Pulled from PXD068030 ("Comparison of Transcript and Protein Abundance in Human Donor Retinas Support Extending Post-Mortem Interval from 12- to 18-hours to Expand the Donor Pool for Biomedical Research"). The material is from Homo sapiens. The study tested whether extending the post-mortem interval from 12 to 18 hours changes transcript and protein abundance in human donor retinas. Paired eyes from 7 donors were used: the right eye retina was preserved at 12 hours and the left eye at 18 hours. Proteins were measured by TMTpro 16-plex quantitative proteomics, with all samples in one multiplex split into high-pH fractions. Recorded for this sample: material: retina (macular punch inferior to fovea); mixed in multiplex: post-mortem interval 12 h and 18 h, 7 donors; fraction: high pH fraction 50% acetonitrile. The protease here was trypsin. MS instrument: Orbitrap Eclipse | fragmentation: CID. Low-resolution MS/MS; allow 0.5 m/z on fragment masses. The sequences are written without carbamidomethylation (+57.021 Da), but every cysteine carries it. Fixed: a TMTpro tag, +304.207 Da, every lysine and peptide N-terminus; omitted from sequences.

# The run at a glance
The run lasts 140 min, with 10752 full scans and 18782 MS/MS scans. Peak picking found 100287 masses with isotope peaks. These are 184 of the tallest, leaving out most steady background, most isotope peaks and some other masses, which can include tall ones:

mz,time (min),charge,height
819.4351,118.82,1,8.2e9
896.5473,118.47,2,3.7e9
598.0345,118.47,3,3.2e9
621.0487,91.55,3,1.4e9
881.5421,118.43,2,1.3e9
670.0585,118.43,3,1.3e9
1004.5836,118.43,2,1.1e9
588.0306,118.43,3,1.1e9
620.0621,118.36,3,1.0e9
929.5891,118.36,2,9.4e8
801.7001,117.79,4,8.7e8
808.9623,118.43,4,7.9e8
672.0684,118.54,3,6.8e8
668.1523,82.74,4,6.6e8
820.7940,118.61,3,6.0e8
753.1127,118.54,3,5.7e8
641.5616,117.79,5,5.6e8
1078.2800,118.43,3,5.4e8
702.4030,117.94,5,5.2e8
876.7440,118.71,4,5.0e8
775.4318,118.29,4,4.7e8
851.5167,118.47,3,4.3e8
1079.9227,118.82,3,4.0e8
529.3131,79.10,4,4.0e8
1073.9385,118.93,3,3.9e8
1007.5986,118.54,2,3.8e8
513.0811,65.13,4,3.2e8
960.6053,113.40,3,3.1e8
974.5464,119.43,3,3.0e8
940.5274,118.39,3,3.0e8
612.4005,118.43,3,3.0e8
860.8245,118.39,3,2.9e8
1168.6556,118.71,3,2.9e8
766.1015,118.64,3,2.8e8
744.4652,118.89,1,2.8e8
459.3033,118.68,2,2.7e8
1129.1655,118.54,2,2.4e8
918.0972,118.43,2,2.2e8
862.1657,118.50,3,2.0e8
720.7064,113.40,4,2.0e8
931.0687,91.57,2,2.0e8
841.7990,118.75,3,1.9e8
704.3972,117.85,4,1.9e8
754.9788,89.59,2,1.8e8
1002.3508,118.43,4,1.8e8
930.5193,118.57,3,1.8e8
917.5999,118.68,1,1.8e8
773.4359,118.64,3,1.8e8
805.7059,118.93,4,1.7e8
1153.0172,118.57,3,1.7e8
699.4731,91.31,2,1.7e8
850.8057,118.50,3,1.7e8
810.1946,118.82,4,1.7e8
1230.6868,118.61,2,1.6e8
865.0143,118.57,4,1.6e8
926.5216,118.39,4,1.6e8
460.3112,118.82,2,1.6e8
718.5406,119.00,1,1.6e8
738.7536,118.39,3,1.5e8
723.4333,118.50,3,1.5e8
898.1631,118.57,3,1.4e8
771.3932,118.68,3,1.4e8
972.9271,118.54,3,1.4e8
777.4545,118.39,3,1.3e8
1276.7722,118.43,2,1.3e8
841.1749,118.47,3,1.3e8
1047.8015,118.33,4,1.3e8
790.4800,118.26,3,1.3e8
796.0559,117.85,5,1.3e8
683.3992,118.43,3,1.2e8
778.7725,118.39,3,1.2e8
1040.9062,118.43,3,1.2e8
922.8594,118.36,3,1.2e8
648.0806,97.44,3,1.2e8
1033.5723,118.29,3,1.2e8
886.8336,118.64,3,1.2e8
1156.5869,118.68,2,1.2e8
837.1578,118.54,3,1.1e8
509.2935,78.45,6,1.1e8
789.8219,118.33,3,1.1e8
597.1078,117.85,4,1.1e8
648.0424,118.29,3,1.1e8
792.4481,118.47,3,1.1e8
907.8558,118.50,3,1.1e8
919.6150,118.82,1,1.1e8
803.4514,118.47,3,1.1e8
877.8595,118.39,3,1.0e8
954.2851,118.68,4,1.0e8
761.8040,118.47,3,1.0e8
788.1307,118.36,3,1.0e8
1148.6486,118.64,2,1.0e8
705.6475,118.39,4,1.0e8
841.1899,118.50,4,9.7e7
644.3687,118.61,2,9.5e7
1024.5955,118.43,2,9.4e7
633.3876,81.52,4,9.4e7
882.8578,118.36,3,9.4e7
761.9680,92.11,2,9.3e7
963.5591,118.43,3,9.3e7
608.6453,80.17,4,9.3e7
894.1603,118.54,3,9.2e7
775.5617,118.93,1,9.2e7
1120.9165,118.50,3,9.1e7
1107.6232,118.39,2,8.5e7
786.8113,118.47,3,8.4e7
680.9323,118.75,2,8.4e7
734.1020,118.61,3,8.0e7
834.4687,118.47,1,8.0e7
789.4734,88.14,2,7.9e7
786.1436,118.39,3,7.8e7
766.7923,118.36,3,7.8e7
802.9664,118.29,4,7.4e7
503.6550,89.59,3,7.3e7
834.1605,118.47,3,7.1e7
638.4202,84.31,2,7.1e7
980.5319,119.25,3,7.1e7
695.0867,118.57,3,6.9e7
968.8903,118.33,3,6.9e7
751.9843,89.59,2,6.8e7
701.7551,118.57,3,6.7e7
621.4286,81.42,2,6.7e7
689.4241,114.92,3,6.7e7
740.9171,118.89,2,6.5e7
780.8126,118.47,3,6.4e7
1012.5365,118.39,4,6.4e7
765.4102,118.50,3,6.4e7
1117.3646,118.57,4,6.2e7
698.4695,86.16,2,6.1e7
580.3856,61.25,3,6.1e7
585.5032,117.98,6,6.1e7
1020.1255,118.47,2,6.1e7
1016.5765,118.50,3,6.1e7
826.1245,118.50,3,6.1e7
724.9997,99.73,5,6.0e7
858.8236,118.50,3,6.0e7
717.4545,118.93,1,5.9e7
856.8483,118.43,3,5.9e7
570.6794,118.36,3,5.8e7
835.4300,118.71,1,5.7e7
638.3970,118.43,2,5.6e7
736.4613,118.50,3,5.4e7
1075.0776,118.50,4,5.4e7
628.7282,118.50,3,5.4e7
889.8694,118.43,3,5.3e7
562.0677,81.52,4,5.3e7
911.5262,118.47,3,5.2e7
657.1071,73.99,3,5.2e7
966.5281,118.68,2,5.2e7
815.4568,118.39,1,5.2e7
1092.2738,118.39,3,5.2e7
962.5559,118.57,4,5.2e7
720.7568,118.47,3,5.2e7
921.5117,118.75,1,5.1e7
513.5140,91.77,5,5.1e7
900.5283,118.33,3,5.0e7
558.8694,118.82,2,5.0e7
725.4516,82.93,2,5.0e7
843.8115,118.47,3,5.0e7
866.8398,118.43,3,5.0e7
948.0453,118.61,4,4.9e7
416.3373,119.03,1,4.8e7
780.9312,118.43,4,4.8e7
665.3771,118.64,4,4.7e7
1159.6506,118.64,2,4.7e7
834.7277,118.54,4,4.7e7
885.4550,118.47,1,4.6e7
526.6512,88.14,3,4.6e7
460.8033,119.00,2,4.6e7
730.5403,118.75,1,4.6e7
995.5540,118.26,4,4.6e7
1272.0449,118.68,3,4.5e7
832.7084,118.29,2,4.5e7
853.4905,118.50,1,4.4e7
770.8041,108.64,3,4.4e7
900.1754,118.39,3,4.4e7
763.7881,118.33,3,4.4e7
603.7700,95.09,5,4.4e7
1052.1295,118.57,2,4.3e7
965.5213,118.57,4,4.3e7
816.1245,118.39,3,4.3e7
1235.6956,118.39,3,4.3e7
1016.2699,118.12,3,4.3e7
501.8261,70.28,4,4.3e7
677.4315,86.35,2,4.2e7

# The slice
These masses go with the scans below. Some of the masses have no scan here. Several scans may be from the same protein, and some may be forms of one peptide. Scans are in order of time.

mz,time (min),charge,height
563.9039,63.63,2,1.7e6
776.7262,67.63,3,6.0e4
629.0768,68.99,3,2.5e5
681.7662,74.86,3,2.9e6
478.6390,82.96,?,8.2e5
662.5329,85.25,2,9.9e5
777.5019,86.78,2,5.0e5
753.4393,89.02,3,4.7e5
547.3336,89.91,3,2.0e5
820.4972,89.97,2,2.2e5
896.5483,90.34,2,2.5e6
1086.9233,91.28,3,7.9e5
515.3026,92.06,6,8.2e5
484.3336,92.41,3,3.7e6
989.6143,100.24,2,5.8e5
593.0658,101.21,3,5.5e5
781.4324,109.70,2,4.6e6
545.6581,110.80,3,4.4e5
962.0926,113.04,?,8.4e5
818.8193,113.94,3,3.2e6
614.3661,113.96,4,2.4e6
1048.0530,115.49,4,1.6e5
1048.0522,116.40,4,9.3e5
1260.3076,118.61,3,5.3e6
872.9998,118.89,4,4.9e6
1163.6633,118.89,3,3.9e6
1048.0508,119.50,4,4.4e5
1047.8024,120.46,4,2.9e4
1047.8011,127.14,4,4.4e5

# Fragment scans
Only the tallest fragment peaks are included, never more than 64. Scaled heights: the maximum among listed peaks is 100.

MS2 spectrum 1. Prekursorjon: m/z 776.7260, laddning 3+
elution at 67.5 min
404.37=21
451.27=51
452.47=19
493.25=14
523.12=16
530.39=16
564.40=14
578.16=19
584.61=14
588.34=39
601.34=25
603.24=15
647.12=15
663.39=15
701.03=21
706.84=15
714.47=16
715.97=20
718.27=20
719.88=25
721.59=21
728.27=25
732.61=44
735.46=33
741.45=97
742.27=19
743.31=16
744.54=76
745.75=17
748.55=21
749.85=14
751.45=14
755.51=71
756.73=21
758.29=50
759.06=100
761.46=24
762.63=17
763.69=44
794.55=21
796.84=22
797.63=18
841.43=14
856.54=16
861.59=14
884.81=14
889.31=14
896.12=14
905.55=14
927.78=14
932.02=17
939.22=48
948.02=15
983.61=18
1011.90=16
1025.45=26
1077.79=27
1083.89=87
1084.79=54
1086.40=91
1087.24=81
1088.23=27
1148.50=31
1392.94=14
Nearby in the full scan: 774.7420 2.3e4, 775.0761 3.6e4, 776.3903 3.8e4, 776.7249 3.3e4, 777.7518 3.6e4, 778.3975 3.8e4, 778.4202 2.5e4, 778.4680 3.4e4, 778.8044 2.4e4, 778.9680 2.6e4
Call: GPAAIEECCNWFHK via the M+1 peak
Chance of being right: 0.90
What each peak is: y1 = 451.27 | y2 = 588.34 | y3 = 735.46 | y13^2 = 983.61 | b3 = 530.39 | b4 = 601.34 | b5 = 714.47 | b9^2 = 647.12 | b11^2 = 796.84 | b13^2 = 939.22 | b12-18^2 = 861.59 | y1 iso1 = 452.47

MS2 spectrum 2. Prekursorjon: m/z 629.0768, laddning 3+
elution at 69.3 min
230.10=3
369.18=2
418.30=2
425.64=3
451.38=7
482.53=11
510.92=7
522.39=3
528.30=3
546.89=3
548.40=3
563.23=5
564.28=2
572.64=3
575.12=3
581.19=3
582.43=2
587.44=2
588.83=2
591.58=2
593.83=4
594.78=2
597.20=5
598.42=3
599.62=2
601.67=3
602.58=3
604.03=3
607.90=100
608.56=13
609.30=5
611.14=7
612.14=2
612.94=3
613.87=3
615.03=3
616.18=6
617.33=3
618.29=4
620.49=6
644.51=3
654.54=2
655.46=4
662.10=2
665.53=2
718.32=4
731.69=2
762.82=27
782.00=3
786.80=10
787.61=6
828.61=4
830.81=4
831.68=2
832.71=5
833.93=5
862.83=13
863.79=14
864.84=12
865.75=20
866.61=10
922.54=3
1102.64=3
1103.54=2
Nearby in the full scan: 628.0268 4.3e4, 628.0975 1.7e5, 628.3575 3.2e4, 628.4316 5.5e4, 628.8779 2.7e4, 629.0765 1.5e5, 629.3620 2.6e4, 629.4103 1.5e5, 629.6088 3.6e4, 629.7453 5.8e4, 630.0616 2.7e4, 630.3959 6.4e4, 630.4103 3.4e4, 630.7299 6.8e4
Call: KLLGPLGM[+15.9949]K
Chance of being right: 0.99
What each peak is: y1 = 451.38 | y3 = 655.46 | y5 = 865.75 | y6 = 922.54 | b3^2 = 482.53 | b4^2 = 510.92 | b7^2 = 644.51 | b6-17^2 = 607.90 | y5 iso1 = 866.61

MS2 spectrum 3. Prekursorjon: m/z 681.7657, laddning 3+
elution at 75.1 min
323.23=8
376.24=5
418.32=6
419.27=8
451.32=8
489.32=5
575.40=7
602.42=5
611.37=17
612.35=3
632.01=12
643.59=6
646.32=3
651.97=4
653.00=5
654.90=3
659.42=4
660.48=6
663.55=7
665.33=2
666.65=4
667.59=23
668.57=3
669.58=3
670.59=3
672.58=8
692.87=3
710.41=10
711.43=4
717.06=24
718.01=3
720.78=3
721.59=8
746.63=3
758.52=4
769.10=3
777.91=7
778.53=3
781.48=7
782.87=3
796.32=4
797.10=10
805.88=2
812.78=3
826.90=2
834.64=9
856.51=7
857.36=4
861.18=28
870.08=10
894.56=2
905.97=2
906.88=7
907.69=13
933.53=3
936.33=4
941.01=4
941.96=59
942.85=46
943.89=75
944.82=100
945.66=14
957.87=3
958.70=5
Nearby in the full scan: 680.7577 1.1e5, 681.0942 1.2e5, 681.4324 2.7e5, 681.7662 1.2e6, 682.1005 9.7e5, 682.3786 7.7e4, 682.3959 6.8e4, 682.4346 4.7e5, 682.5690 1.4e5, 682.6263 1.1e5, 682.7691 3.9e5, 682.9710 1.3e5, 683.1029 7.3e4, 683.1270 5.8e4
Call: no confident match

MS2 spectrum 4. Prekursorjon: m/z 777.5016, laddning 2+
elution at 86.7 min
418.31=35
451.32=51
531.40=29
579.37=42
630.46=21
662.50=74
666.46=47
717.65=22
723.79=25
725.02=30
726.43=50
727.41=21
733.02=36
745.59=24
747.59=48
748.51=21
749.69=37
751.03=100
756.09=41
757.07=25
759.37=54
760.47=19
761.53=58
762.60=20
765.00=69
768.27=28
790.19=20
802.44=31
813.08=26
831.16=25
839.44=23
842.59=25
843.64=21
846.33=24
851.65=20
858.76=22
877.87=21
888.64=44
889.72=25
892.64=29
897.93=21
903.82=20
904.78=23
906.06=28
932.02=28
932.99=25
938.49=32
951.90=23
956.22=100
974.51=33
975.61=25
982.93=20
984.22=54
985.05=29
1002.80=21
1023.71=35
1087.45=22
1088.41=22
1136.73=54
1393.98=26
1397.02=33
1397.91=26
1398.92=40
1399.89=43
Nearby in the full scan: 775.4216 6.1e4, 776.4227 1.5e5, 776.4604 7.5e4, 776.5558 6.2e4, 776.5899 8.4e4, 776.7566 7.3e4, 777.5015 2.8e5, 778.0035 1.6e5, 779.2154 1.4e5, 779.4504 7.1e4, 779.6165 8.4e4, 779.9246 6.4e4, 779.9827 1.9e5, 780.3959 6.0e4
Call: LLMIISQK
Chance of being right: 0.98
What each peak is: y1 = 451.32 | y2 = 579.37 | y3 = 666.46 | y5 = 892.64 | y6 = 1023.71 | y7 = 1136.73 | b1 = 418.31 | b2 = 531.40 | b3 = 662.50 | b5 = 888.64 | b5 iso1 = 889.72

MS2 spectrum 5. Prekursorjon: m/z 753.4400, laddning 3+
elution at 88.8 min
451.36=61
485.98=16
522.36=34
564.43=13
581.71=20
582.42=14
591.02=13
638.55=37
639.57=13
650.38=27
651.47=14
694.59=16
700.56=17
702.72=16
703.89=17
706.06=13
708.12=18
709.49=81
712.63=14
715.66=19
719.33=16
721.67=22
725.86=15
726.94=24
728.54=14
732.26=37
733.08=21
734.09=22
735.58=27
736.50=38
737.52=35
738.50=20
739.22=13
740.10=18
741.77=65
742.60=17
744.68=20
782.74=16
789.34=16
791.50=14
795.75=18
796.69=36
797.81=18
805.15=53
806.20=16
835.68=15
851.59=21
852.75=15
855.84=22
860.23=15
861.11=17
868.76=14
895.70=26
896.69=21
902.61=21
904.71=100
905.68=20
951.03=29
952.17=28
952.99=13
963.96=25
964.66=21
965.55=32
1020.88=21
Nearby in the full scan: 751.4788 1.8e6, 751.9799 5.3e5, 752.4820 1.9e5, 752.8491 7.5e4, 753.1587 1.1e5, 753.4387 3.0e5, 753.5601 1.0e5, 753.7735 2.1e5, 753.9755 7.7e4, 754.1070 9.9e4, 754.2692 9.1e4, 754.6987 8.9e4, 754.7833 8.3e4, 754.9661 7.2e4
Call: YLLSLAQSLNNSQAK
Chance of being right: 0.99
What each peak is: y1 = 451.36 | y2 = 522.36 | y3 = 650.38 | y5 = 851.59 | y6 = 965.55 | b8^2 = 591.02 | b12^2 = 805.15 | b14^2 = 904.71 | b9-18^2 or y9-18^2 = 638.55 | y3 iso1 = 651.47

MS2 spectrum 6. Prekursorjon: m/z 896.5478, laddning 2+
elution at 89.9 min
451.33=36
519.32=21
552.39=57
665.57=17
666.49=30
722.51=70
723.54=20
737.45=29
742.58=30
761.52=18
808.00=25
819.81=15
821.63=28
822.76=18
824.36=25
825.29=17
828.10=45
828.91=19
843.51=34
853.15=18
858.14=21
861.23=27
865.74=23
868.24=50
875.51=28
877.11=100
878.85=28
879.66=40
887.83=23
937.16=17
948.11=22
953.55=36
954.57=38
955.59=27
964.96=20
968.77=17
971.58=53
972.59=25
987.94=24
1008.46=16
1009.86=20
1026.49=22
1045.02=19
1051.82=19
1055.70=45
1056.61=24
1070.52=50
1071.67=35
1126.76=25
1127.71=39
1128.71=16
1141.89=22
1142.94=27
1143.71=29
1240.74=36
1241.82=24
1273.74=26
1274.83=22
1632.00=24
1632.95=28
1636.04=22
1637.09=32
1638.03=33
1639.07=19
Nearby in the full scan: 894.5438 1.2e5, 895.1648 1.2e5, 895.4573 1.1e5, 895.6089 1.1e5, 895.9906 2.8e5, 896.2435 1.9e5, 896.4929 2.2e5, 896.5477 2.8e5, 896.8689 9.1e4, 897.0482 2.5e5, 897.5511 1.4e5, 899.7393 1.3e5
Call: TIFASFVGITK
Chance of being right: 0.99
What each peak is: y1 = 451.33 | y2 = 552.39 | y3 = 665.57 | y4 = 722.51 | y5 = 821.63 | y6 = 968.77 | y7 = 1055.70 | y8 = 1126.76 | y9 = 1273.74 | b2 = 519.32 | b3 = 666.49 | b4 = 737.45 | b6 = 971.58 | b7 = 1070.52 | b8 = 1127.71 | b9 = 1240.74 | b6-18 = 953.55 | parent-18^2 = 887.83 | y4 iso1 = 723.54 | y5 iso1 = 822.76 | b6 iso1 = 972.59 | y7 iso1 = 1056.61 | b7 iso1 = 1071.67 | b8 iso1 = 1128.71 | b9 iso1 = 1241.82 | y9 iso1 = 1274.83

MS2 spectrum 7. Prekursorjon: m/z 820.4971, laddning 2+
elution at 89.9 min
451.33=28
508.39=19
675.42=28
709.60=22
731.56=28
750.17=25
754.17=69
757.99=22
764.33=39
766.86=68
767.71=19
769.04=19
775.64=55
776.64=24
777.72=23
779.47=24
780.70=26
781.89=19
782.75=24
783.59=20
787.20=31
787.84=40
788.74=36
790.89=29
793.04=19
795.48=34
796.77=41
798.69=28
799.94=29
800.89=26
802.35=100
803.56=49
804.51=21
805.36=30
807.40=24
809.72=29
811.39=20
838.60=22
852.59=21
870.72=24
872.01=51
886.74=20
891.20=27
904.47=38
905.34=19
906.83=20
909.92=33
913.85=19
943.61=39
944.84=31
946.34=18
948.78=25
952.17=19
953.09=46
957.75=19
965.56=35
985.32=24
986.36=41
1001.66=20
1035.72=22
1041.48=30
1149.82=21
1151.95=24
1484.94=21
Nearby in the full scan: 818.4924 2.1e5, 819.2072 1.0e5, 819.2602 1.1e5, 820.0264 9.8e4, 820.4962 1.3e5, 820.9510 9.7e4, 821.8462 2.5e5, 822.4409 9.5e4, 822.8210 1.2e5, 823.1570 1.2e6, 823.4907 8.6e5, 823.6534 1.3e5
Call: WAILNVMGK
Chance of being right: 0.90
What each peak is: y1 = 451.33 | y2 = 508.39 | y5 = 852.59 | y6 = 965.56 | y8 = 1149.82 | b3 = 675.42 | b6 = 1001.66 | parent-18^2 = 811.39

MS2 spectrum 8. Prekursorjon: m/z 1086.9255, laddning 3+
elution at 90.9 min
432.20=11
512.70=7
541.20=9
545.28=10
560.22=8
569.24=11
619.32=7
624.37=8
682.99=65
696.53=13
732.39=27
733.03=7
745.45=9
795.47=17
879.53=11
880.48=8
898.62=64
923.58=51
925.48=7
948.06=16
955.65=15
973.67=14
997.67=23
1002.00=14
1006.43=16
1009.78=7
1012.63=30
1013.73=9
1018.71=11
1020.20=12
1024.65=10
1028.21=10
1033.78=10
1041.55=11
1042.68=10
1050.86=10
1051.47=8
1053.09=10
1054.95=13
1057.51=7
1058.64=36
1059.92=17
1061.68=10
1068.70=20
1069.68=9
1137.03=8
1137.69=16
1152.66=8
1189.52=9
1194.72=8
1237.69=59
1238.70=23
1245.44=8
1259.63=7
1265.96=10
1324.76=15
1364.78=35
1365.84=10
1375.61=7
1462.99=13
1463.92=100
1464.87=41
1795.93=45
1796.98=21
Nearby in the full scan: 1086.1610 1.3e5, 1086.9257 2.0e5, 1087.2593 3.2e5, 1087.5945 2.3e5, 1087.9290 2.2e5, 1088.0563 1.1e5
Call: DLYVQTLQVVPAESSSPQGPLTVLQER
Chance of being right: 0.99
What each peak is: y3 = 432.20 | y4 = 545.28 | y6 = 745.45 | y8 = 955.65 | y9 = 1012.63 | y11 = 1237.69 | y11^2 = 619.32 | y12 = 1324.76 | y17 = 1795.93 | y17^2 = 898.62 | y18^2 = 948.06 | y19^2 = 997.67 | y20^2 = 1061.68 | b3 = 696.53 | b4 = 795.47 | b5 = 923.58 | b6 = 1024.65 | b7 = 1137.69 | b9 = 1364.78 | b9^2 = 682.99 | b10 = 1463.92 | b19^2 = 1152.66 | y9 iso1 = 1013.73 | y11 iso1 = 1238.70 | b9 iso1 = 1365.84 | b10 iso1 = 1464.87 | y17 iso1 = 1796.98

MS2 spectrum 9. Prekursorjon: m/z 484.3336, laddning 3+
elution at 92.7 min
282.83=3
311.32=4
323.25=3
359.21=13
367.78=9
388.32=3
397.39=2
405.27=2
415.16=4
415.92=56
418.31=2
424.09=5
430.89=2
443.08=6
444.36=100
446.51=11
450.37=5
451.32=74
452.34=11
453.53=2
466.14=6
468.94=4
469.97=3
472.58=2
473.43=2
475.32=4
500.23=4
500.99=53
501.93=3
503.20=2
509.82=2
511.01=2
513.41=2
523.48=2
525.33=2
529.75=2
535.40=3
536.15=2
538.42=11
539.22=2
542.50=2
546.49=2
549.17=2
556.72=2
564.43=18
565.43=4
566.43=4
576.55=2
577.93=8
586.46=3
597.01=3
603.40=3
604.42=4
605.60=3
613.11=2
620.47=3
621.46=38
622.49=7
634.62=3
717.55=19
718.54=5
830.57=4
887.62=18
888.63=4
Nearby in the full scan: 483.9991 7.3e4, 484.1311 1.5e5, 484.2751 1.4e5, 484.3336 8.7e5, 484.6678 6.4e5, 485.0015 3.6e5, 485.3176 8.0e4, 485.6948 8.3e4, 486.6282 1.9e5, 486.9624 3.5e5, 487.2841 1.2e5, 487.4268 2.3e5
Call: LSVLLGLK
Chance of being right: 0.99
What each peak is: y1 = 451.32 | y2 = 564.43 | y3 = 621.46 | y4^2 = 367.78 | b1 = 418.31 | b4 = 717.55 | b4^2 = 359.21 | b5 = 830.57 | b5^2 = 415.92 | b6 = 887.62 | b6^2 = 444.36 | b7^2 = 500.99 | y3-18 = 603.40 | b3-18 = 586.46 | y1 iso1 = 452.34 | y2 iso1 = 565.43 | y3 iso1 = 622.49 | b4 iso1 = 718.54 | b6 iso1 = 888.63

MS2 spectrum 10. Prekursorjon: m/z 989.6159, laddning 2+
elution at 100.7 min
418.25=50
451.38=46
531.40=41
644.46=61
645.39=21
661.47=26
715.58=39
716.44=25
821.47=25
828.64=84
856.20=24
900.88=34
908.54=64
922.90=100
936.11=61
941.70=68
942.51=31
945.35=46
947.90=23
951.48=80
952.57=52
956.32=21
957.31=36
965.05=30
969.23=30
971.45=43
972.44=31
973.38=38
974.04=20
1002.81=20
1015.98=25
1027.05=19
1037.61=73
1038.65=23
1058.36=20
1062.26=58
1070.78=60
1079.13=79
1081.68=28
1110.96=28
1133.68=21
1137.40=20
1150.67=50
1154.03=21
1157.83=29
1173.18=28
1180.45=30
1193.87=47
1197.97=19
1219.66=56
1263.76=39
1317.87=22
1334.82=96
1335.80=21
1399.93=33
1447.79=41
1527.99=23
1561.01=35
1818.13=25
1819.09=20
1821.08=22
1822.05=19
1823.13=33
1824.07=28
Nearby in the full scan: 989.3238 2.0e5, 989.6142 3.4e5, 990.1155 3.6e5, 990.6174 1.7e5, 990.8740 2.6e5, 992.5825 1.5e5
Call: LLIALLESNQQK
Chance of being right: 0.99
What each peak is: y1 = 451.38 | y4 = 821.47 | y5 = 908.54 | y6 = 1037.61 | y7 = 1150.67 | y8 = 1263.76 | y9 = 1334.82 | y10 = 1447.79 | y11 = 1561.01 | b1 = 418.25 | b2 = 531.40 | b3 = 644.46 | b4 = 715.58 | b5 = 828.64 | b6 = 941.70 | b7 = 1070.78 | b8 = 1157.83 | b10 = 1399.93 | b11 = 1527.99 | y7-17 = 1133.68 | y9-17 = 1317.87 | b3 iso1 = 645.39 | b6 iso1 = 942.51 | y6 iso1 = 1038.65 | y9 iso1 = 1335.80

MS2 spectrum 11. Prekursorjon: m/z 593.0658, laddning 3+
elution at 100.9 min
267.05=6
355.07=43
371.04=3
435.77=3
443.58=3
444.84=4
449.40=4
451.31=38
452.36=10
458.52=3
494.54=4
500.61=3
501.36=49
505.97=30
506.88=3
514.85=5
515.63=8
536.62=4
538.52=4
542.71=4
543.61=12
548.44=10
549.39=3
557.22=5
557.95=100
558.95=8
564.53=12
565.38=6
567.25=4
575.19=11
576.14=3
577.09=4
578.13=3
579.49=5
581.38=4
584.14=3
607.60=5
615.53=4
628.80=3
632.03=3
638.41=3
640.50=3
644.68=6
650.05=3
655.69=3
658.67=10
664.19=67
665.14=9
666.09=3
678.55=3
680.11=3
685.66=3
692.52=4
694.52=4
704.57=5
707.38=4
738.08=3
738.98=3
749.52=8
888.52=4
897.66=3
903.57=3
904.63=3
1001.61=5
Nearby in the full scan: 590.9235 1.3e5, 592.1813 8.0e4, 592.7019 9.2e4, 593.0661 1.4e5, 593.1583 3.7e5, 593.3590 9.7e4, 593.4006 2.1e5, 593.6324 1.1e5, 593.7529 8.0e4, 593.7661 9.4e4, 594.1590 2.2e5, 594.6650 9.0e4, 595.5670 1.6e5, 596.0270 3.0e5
Call: LYISKIK
Chance of being right: 0.35
Other candidates: LLIIASIGQLK (confidence 0.25)
The evidence is split between these peptides.
What each peak is (best match): y1 = 451.31 | y2 = 564.53 | b2 = 581.38 | b3 = 694.52 | b6^2 = 664.19 | y1 iso1 = 452.36 | y2 iso1 = 565.38

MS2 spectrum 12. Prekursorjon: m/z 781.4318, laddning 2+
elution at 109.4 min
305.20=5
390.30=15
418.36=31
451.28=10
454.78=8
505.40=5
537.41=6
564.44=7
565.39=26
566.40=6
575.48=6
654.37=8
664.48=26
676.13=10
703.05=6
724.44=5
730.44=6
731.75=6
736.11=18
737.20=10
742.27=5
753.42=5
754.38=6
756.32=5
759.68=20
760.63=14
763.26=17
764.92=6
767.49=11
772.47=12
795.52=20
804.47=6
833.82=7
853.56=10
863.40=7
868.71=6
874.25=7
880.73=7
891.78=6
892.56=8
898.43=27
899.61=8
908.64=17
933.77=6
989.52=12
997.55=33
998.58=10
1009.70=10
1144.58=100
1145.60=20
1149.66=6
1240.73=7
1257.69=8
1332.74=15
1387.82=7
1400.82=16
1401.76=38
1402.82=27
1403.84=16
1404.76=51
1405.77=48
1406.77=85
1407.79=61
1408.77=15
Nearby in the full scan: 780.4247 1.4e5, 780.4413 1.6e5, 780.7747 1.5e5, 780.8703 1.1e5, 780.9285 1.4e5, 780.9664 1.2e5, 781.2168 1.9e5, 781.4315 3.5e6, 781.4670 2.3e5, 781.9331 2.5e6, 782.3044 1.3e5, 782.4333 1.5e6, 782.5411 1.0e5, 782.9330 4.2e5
Call: LFVMLTCAFR
Chance of being right: 0.99
What each peak is: y5 = 654.37 | y7 = 898.43 | y8 = 997.55 | y9 = 1144.58 | b1 = 418.36 | b2 = 565.39 | b3 = 664.48 | b4 = 795.52 | b5 = 908.64 | b6 = 1009.70 | b8 = 1240.73 | b9 = 1387.82 | y2-17 = 305.20 | a1 = 390.30 | a2 = 537.41 | y6 or a4 = 767.49 | parent-18^2 = 772.47 | b2 iso1 = 566.40 | y7 iso1 = 899.61 | y8 iso1 = 998.58 | y9 iso1 = 1145.60

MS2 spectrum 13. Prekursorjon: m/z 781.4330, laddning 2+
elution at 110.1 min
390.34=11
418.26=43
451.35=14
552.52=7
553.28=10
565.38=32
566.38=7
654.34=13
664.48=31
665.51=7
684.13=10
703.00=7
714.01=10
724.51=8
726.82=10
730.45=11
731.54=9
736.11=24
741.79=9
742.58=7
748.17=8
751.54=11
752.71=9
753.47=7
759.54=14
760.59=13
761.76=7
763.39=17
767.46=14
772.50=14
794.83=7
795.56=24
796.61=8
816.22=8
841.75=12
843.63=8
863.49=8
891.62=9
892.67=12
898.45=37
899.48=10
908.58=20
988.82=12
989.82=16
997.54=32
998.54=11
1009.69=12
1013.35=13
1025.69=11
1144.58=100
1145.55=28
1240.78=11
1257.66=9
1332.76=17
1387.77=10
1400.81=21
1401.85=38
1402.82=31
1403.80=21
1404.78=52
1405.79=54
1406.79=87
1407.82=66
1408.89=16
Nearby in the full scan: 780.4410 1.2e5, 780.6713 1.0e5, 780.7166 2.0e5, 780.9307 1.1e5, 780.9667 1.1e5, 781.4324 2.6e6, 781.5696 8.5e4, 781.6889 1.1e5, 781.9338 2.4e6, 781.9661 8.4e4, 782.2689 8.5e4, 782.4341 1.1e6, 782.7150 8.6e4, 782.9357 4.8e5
The same precursor as scan 12. Recurring here: that scan's b5, b6, b8, b9, y5, y7, y8 and y9.
Call: LFVMLTCAFR
Chance of being right: 0.99
What each peak is: y4 = 553.28 | y5 = 654.34 | y7 = 898.45 | y8 = 997.54 | y9 = 1144.58 | b1 = 418.26 | b2 = 565.38 | b3 = 664.48 | b4 = 795.56 | b5 = 908.58 | b6 = 1009.69 | b8 = 1240.78 | b9 = 1387.77 | a1 = 390.34 | y6 or a4 = 767.46 | parent-18^2 = 772.50 | b2 iso1 = 566.38 | b3 iso1 = 665.51 | b4 iso1 = 796.61 | y7 iso1 = 899.48 | y8 iso1 = 998.54 | y9 iso1 = 1145.55

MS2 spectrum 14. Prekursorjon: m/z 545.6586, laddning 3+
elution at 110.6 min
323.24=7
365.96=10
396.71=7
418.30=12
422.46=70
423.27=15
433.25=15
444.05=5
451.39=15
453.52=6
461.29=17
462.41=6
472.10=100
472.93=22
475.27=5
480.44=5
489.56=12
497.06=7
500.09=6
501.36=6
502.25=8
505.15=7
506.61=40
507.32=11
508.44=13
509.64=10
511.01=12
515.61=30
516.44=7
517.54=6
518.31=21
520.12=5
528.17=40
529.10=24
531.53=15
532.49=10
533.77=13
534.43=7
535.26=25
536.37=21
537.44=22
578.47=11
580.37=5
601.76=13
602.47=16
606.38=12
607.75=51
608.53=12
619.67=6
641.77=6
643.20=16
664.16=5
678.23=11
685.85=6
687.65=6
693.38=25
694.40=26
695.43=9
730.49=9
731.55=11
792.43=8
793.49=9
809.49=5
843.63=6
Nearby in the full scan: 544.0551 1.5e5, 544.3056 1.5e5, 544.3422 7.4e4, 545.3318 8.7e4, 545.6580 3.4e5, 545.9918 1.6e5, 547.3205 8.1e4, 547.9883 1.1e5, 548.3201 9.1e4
Call: LLAQLVSALCSR
Chance of being right: 0.99
What each peak is: y4 = 535.26 | y5 = 606.38 | y6 = 693.38 | y7 = 792.43 | y7^2 = 396.71 | y8^2 = 453.52 | b1 = 418.30 | b2 = 531.53 | b3 = 602.47 | b4 = 730.49 | b5 = 843.63 | b6^2 = 472.10 | b7^2 = 515.61 | b9^2 = 607.75 | b10^2 = 687.65 | y4-17 = 518.31 | b7-18^2 = 506.61 | y3 or b5^2 = 422.46

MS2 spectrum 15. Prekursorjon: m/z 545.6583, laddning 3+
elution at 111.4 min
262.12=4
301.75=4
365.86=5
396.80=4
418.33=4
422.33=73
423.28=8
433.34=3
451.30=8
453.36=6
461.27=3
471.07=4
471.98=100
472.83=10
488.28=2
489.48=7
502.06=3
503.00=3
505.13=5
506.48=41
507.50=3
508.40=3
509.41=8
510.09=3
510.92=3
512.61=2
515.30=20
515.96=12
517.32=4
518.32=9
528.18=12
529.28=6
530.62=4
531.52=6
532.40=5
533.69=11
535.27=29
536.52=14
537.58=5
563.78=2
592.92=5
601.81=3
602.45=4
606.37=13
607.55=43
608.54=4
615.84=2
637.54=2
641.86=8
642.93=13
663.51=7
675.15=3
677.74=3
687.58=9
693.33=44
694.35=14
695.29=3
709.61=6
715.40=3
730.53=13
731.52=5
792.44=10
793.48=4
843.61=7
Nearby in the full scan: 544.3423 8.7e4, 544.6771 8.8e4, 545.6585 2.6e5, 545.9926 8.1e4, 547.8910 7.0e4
The same precursor as scan 14. Shared peaks include that scan's b9^2, b10^2, y4, y5, y6, y7, y7^2 and y8^2.
Call: LLAQLVSALCSR
Chance of being right: 0.99
What each peak is: y2 = 262.12 | y3 = 422.33 | y4 = 535.27 | y5 = 606.37 | y6 = 693.33 | y7 = 792.44 | y7^2 = 396.80 | y8^2 = 453.36 | b1 = 418.33 | b2 = 531.52 | b3 = 602.45 | b4 = 730.53 | b5 = 843.61 | b6^2 = 471.98 | b7^2 = 515.30 | b9^2 = 607.55 | b10^2 = 687.58 | y4-17 = 518.32 | b7-18^2 = 506.48 | y3 iso1 = 423.28 | y6 iso1 = 694.35 | b4 iso1 = 731.52 | y7 iso1 = 793.48

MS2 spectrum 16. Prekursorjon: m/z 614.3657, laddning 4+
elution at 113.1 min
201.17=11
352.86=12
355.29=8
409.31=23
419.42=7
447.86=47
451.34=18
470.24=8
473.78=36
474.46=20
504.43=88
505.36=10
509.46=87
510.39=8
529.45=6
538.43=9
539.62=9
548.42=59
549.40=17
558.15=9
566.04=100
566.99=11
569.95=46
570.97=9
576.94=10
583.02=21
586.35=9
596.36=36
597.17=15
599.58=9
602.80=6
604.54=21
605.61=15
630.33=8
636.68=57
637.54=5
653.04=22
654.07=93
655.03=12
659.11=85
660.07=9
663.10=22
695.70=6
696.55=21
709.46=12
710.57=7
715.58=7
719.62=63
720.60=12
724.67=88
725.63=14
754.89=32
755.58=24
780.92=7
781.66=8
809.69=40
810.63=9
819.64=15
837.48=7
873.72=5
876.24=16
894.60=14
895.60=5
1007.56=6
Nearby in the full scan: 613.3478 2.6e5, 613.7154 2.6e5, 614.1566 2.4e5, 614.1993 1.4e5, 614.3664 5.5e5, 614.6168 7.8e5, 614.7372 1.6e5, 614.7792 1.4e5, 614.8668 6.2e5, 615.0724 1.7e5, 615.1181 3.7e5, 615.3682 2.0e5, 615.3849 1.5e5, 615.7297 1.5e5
Call: YAGLQGLMSVLAEIRPK
Chance of being right: 0.99
What each peak is: y1 = 451.34 | y2 = 548.42 | y3^2 = 352.86 | y4^2 = 409.31 | y5^2 = 473.78 | y6^2 = 509.46 | y7^2 = 566.04 | y9^2 = 659.11 | y10^2 = 724.67 | y11^2 = 780.92 | y12^2 = 809.69 | y13^2 = 873.72 | y13^3 = 583.02 | b3 = 596.36 | b4 = 709.46 | b5 = 837.48 | b5^2 = 419.42 | b6 = 894.60 | b7 = 1007.56 | b8^2 = 569.95 | b11^2 = 719.62 | b12^2 = 754.89 | b13^2 = 819.64 | b14^2 = 876.24 | y10-18^2 = 715.58 | b9-18^2 = 604.54 | b10-18^2 = 654.07 | b10^2 or y16^3 = 663.10 | y2 iso1 = 549.40 | b3 iso1 = 597.17 | b6 iso1 = 895.60

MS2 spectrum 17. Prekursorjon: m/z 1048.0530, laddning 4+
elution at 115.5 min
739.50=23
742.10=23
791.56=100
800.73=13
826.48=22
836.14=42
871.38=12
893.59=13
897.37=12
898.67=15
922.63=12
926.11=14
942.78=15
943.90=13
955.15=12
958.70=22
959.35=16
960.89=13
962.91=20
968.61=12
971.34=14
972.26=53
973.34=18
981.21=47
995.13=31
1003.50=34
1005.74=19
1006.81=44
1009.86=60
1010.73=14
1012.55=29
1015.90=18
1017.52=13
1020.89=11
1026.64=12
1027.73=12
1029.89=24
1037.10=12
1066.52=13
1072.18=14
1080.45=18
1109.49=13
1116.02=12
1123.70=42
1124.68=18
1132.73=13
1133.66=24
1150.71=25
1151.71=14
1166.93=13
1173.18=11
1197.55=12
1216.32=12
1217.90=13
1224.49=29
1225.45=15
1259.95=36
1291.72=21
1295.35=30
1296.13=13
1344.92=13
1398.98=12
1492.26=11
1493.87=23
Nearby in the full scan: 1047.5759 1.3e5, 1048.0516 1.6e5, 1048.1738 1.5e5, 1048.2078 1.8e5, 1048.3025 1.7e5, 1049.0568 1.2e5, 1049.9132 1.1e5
Call: TVFIQEFTETVAANSSFSQSFAVTPILAASCQK via the M+1 peak
Chance of being right: 0.90
What each peak is: y3 = 739.50 | y4 = 826.48 | y5 = 897.37 | y6 = 968.61 | y9 = 1291.72 | y16^2 = 1006.81 | y18^2 = 1123.70 | y20^2 = 1224.49 | y21^2 = 1259.95 | y22^2 = 1295.35 | y23^2 = 1344.92 | b5 = 893.59 | b12^2 = 836.14 | b15^2 = 972.26 | b16^2 = 1015.90 | b18^2 = 1132.73 | b23^2 = 1398.98 | y17^2 or b17-18^2 = 1080.45

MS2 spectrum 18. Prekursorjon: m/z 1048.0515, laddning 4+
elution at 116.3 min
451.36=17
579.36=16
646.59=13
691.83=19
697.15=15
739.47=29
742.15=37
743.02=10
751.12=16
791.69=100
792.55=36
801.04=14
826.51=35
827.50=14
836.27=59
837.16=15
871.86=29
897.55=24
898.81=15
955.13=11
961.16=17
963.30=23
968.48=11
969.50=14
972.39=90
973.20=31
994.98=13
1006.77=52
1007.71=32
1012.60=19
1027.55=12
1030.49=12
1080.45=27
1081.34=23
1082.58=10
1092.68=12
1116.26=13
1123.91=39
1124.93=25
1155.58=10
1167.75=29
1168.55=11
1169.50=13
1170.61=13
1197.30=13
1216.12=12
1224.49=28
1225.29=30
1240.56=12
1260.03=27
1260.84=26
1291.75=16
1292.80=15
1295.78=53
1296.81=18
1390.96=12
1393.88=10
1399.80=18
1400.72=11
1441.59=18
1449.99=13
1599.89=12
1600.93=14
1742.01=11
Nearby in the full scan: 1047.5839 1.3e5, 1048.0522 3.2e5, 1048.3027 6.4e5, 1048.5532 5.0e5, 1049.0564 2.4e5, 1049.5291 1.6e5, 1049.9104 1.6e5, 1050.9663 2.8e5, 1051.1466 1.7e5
Call: TVFIQ[+0.9840]EFTETVAANSSFSQSFAVTPILAASCQK
Chance of being right: 0.35
Other candidates: TVFIQEFTETVAAN[+0.9840]SSFSQSFAVTPILAASCQK (confidence 0.25); TVFIQEFTETVAANSSFSQ[+0.9840]SFAVTPILAASCQK (confidence 0.10); TVFIQEFTETVAANSSFSQSFAVTPILAASCQK via the M+1 peak (confidence 0.05)
What each peak is (best match): y1 = 451.36 | y2 = 579.36 | y3 = 739.47 | y4 = 826.51 | y5 = 897.55 | y6 = 968.48 | y9 = 1291.75 | y9^2 = 646.59 | y10^2 = 697.15 | y15^2 = 963.30 | y16^2 = 1006.77 | y18^2 = 1123.91 | y20^2 = 1224.49 | y21^2 = 1260.03 | b11 = 1600.93 | b19^2 = 1197.30 | b20^2 = 1240.56 | b24^2 = 1449.99 | y17^2 or b17-18^2 = 1080.45 | y4 iso1 = 827.50 | y9 iso1 = 1292.80

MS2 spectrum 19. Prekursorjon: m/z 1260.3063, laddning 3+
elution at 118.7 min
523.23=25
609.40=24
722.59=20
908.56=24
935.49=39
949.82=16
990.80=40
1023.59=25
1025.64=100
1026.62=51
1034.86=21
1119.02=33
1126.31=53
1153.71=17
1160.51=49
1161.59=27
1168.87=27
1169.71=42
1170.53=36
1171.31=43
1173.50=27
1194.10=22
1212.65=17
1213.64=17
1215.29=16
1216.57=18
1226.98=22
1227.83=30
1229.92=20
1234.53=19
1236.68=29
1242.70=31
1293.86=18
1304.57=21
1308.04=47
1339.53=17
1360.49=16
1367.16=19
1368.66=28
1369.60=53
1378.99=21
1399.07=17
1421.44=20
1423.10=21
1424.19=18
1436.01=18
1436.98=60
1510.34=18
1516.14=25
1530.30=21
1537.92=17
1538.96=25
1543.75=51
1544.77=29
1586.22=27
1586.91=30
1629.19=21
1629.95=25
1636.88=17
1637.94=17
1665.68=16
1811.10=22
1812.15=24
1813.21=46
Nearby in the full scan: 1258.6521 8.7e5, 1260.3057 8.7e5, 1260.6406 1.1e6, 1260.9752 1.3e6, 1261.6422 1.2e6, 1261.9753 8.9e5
Call: SMPEADFSSWTPLEFLVETFHDWITGK
Chance of being right: 0.99
What each peak is: y3 = 609.40 | y4 = 722.59 | y5 = 908.56 | y6 = 1023.59 | y7 = 1160.51 | y8 = 1308.04 | y10 = 1537.92 | y11 = 1636.88 | y16^2 = 1119.02 | y21^2 = 1423.10 | y23^2 = 1516.14 | y25^2 = 1629.19 | b2 = 523.23 | b6 = 935.49 | b11 = 1543.75 | b19^2 = 1236.68 | b21^2 = 1378.99 | b24^2 = 1586.22 | b19-18^2 = 1227.83 | b21-18^2 = 1369.60 | y7 iso1 = 1161.59 | b11 iso1 = 1544.77 | y11 iso1 = 1637.94

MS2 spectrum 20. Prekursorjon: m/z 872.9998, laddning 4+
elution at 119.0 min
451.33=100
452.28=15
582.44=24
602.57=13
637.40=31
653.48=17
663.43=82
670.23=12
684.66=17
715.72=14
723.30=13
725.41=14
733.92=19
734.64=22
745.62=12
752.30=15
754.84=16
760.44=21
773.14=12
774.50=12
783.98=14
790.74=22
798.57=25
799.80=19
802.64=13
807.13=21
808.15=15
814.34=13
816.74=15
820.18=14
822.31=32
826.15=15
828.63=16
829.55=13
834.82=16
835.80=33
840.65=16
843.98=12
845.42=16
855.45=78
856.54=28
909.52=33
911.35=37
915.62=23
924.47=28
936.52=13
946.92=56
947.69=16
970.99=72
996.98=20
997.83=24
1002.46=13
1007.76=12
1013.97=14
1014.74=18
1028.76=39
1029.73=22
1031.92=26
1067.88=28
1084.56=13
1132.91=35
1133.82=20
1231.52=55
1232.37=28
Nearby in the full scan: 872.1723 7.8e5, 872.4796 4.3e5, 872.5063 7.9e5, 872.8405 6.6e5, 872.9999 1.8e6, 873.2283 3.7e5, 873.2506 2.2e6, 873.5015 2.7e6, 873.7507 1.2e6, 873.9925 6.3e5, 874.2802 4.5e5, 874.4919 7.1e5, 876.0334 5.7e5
Call: LLDVIGLPELVIQLATSAITEAGDDWK
Chance of being right: 0.90
What each peak is: y1 = 451.33 | y2 = 637.40 | y3 = 752.30 | y5 = 924.47 | y20^2 = 1231.52 | b6 = 915.62 | b7 = 1028.76 | b14^2 = 911.35 | b15^2 = 946.92 | b19^2 = 1132.91 | y1 iso1 = 452.28 | b7 iso1 = 1029.73

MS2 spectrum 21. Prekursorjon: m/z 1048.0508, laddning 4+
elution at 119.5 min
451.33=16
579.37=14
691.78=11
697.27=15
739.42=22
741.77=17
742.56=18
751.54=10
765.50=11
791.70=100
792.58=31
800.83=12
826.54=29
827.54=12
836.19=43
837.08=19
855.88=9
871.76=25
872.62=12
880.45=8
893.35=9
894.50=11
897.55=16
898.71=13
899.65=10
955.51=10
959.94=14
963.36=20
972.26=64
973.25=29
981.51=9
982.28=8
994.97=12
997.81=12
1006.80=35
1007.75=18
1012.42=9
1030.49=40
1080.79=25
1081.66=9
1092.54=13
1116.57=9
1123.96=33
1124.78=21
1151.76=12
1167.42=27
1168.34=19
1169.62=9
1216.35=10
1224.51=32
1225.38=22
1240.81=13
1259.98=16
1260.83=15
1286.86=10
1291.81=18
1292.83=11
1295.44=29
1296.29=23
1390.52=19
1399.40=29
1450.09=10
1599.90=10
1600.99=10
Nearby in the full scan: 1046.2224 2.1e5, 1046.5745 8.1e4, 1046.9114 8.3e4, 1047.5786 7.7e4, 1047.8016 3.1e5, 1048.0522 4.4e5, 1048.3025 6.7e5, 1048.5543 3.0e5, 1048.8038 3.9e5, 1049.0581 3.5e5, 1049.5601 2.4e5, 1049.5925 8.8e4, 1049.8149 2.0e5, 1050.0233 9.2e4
Call: TVFIQ[+0.9840]EFTETVAANSSFSQSFAVTPILAASCQK
Chance of being right: 0.25
Other candidates: TVFIQEFTETVAAN[+0.9840]SSFSQSFAVTPILAASCQK (confidence 0.25); TVFIQEFTETVAANSSFSQ[+0.9840]SFAVTPILAASCQK (confidence 0.20); TVFIQEFTETVAANSSFSQSFAVTPILAASCQK via the M+1 peak (confidence 0.15)
What each peak is (best match): y1 = 451.33 | y2 = 579.37 | y3 = 739.42 | y4 = 826.54 | y5 = 897.55 | y9 = 1291.81 | y16^2 = 1006.80 | y18^2 = 1123.96 | y19^2 = 1167.42 | y20^2 = 1224.51 | y21^2 = 1259.98 | y22^2 = 1295.44 | b4 = 765.50 | b5 = 894.50 | b11 = 1600.99 | b20^2 = 1240.81 | b23^2 = 1399.40 | b24^2 = 1450.09 | y5-17 = 880.45 | y4 iso1 = 827.54 | y9 iso1 = 1292.83

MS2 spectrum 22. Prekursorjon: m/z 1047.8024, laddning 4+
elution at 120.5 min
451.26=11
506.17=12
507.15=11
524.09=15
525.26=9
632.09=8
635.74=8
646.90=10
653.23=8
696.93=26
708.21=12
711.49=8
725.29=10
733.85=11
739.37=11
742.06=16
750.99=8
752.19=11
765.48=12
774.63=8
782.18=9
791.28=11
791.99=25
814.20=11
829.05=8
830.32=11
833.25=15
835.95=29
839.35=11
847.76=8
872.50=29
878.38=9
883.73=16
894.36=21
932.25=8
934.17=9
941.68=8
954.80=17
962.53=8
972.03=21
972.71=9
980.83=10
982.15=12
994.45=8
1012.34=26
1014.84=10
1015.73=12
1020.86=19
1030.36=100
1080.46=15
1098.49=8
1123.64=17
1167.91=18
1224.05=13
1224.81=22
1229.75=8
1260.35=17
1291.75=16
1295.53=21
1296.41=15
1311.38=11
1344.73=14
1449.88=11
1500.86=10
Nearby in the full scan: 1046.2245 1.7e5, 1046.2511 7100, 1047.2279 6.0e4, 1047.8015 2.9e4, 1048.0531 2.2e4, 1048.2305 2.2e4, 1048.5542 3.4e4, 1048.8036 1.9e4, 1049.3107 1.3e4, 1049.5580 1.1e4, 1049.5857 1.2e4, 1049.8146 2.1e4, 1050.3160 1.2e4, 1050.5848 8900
Call: TVFIQEFTETVAANSSFSQSFAVTPILAASCQK
Chance of being right: 0.90
What each peak is: y1 = 451.26 | y3 = 739.37 | y9 = 1291.75 | y10^2 = 696.93 | y12^2 = 782.18 | y20^2 = 1224.05 | y22^2 = 1295.53 | y23^2 = 1344.73 | b4 = 765.48 | b10 = 1500.86 | b16^2 = 1015.73 | a6 = 994.45 | y18^2 or b18-18^2 = 1123.64

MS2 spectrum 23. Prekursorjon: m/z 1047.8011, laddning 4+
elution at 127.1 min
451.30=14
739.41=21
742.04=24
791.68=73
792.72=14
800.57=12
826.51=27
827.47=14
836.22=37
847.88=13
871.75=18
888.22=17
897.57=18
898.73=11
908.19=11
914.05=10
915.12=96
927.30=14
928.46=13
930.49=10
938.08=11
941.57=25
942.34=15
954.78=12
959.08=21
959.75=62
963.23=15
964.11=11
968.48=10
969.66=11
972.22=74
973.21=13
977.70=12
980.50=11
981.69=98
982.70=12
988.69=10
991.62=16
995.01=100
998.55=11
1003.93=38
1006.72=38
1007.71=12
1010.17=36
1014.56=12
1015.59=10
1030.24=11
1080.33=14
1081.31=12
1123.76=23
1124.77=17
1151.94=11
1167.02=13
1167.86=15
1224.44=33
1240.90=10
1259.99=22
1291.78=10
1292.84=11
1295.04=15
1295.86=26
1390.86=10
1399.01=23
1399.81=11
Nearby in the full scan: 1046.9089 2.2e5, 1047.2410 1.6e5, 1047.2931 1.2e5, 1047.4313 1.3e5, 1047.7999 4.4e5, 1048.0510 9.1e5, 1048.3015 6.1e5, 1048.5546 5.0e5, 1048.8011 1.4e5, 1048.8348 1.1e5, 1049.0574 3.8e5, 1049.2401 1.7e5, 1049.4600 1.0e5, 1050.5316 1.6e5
The same precursor as scan 22, but 7 min later. Shared peaks include scan 22's y1, y3, y9 and y20^2.
Call: TVFIQEFTETVAANSSFSQSFAVTPILAASCQK
Chance of being right: 0.99
What each peak is: y1 = 451.30 | y3 = 739.41 | y4 = 826.51 | y5 = 897.57 | y6 = 968.48 | y9 = 1291.78 | y16^2 = 1006.72 | y19^2 = 1167.02 | y20^2 = 1224.44 | y21^2 = 1259.99 | b12^2 = 836.22 | b15^2 = 972.22 | b23^2 = 1399.01 | y17^2 or b17-18^2 = 1080.33 | y18^2 or b18-18^2 = 1123.76 | y4 iso1 = 827.47 | y5 iso1 = 898.73

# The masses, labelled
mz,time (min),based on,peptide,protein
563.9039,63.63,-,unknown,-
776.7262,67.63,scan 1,GPAAIEECCNWFHK via the M+1 peak,AGL
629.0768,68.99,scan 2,KLLGPLGM[+15.9949]K,AGL
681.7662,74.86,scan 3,unknown,-
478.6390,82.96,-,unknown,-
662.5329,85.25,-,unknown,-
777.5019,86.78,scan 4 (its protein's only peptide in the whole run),LLMIISQK,TERF1 (rests on one peptide)
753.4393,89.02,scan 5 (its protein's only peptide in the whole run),YLLSLAQSLNNSQAK,TTC28 (rests on one peptide)
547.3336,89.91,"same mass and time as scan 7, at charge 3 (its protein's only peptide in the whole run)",WAILNVMGK,ATM (rests on one peptide)
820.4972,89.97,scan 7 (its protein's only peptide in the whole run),WAILNVMGK,ATM (rests on one peptide)
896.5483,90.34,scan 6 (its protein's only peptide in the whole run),TIFASFVGITK,SV2B (rests on one peptide)
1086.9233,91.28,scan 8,DLYVQTLQVVPAESSSPQGPLTVLQER,ARR3
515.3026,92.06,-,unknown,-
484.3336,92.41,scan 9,LSVLLGLK,ARL6
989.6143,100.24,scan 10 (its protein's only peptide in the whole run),LLIALLESNQQK,SARS2 (rests on one peptide)
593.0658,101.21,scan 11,LYISKIK (only a guess),-
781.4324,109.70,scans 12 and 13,LFVMLTCAFR,ARR3
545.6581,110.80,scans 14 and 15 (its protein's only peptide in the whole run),LLAQLVSALCSR,AQP11 (rests on one peptide)
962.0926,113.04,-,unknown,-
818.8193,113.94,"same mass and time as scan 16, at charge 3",YAGLQGLMSVLAEIRPK,AGL
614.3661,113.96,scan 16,YAGLQGLMSVLAEIRPK,AGL
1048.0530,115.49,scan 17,TVFIQEFTETVAANSSFSQSFAVTPILAASCQK via the M+1 peak,ARR3
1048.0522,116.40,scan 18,TVFIQ[+0.9840]EFTETVAANSSFSQSFAVTPILAASCQK (only a guess),"ARR3, if the peptide is right"
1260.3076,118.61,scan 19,SMPEADFSSWTPLEFLVETFHDWITGK,QDPR
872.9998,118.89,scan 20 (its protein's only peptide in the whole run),LLDVIGLPELVIQLATSAITEAGDDWK,NUP160 (rests on one peptide)
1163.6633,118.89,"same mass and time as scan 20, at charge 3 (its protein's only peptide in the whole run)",LLDVIGLPELVIQLATSAITEAGDDWK,NUP160 (rests on one peptide)
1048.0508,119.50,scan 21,TVFIQ[+0.9840]EFTETVAANSSFSQSFAVTPILAASCQK (modification uncertain),ARR3
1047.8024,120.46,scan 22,TVFIQEFTETVAANSSFSQSFAVTPILAASCQK,ARR3
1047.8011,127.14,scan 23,TVFIQEFTETVAANSSFSQSFAVTPILAASCQK,ARR3

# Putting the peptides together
- Scans 1, 2 and 16: 3 peptides of Glycogen debranching enzyme (AGL, P35573). These scans cover residues 363-376, 933-949 and 1407-1415 of its 1532 residues.
- Scans 8, 12, 13, 17, 21, 22 and 23: 3 peptides of Arrestin-C (ARR3, P36575). These scans cover residues 49-58, 74-100 and 249-281 of its 388 residues. Scan 18 may belong here too.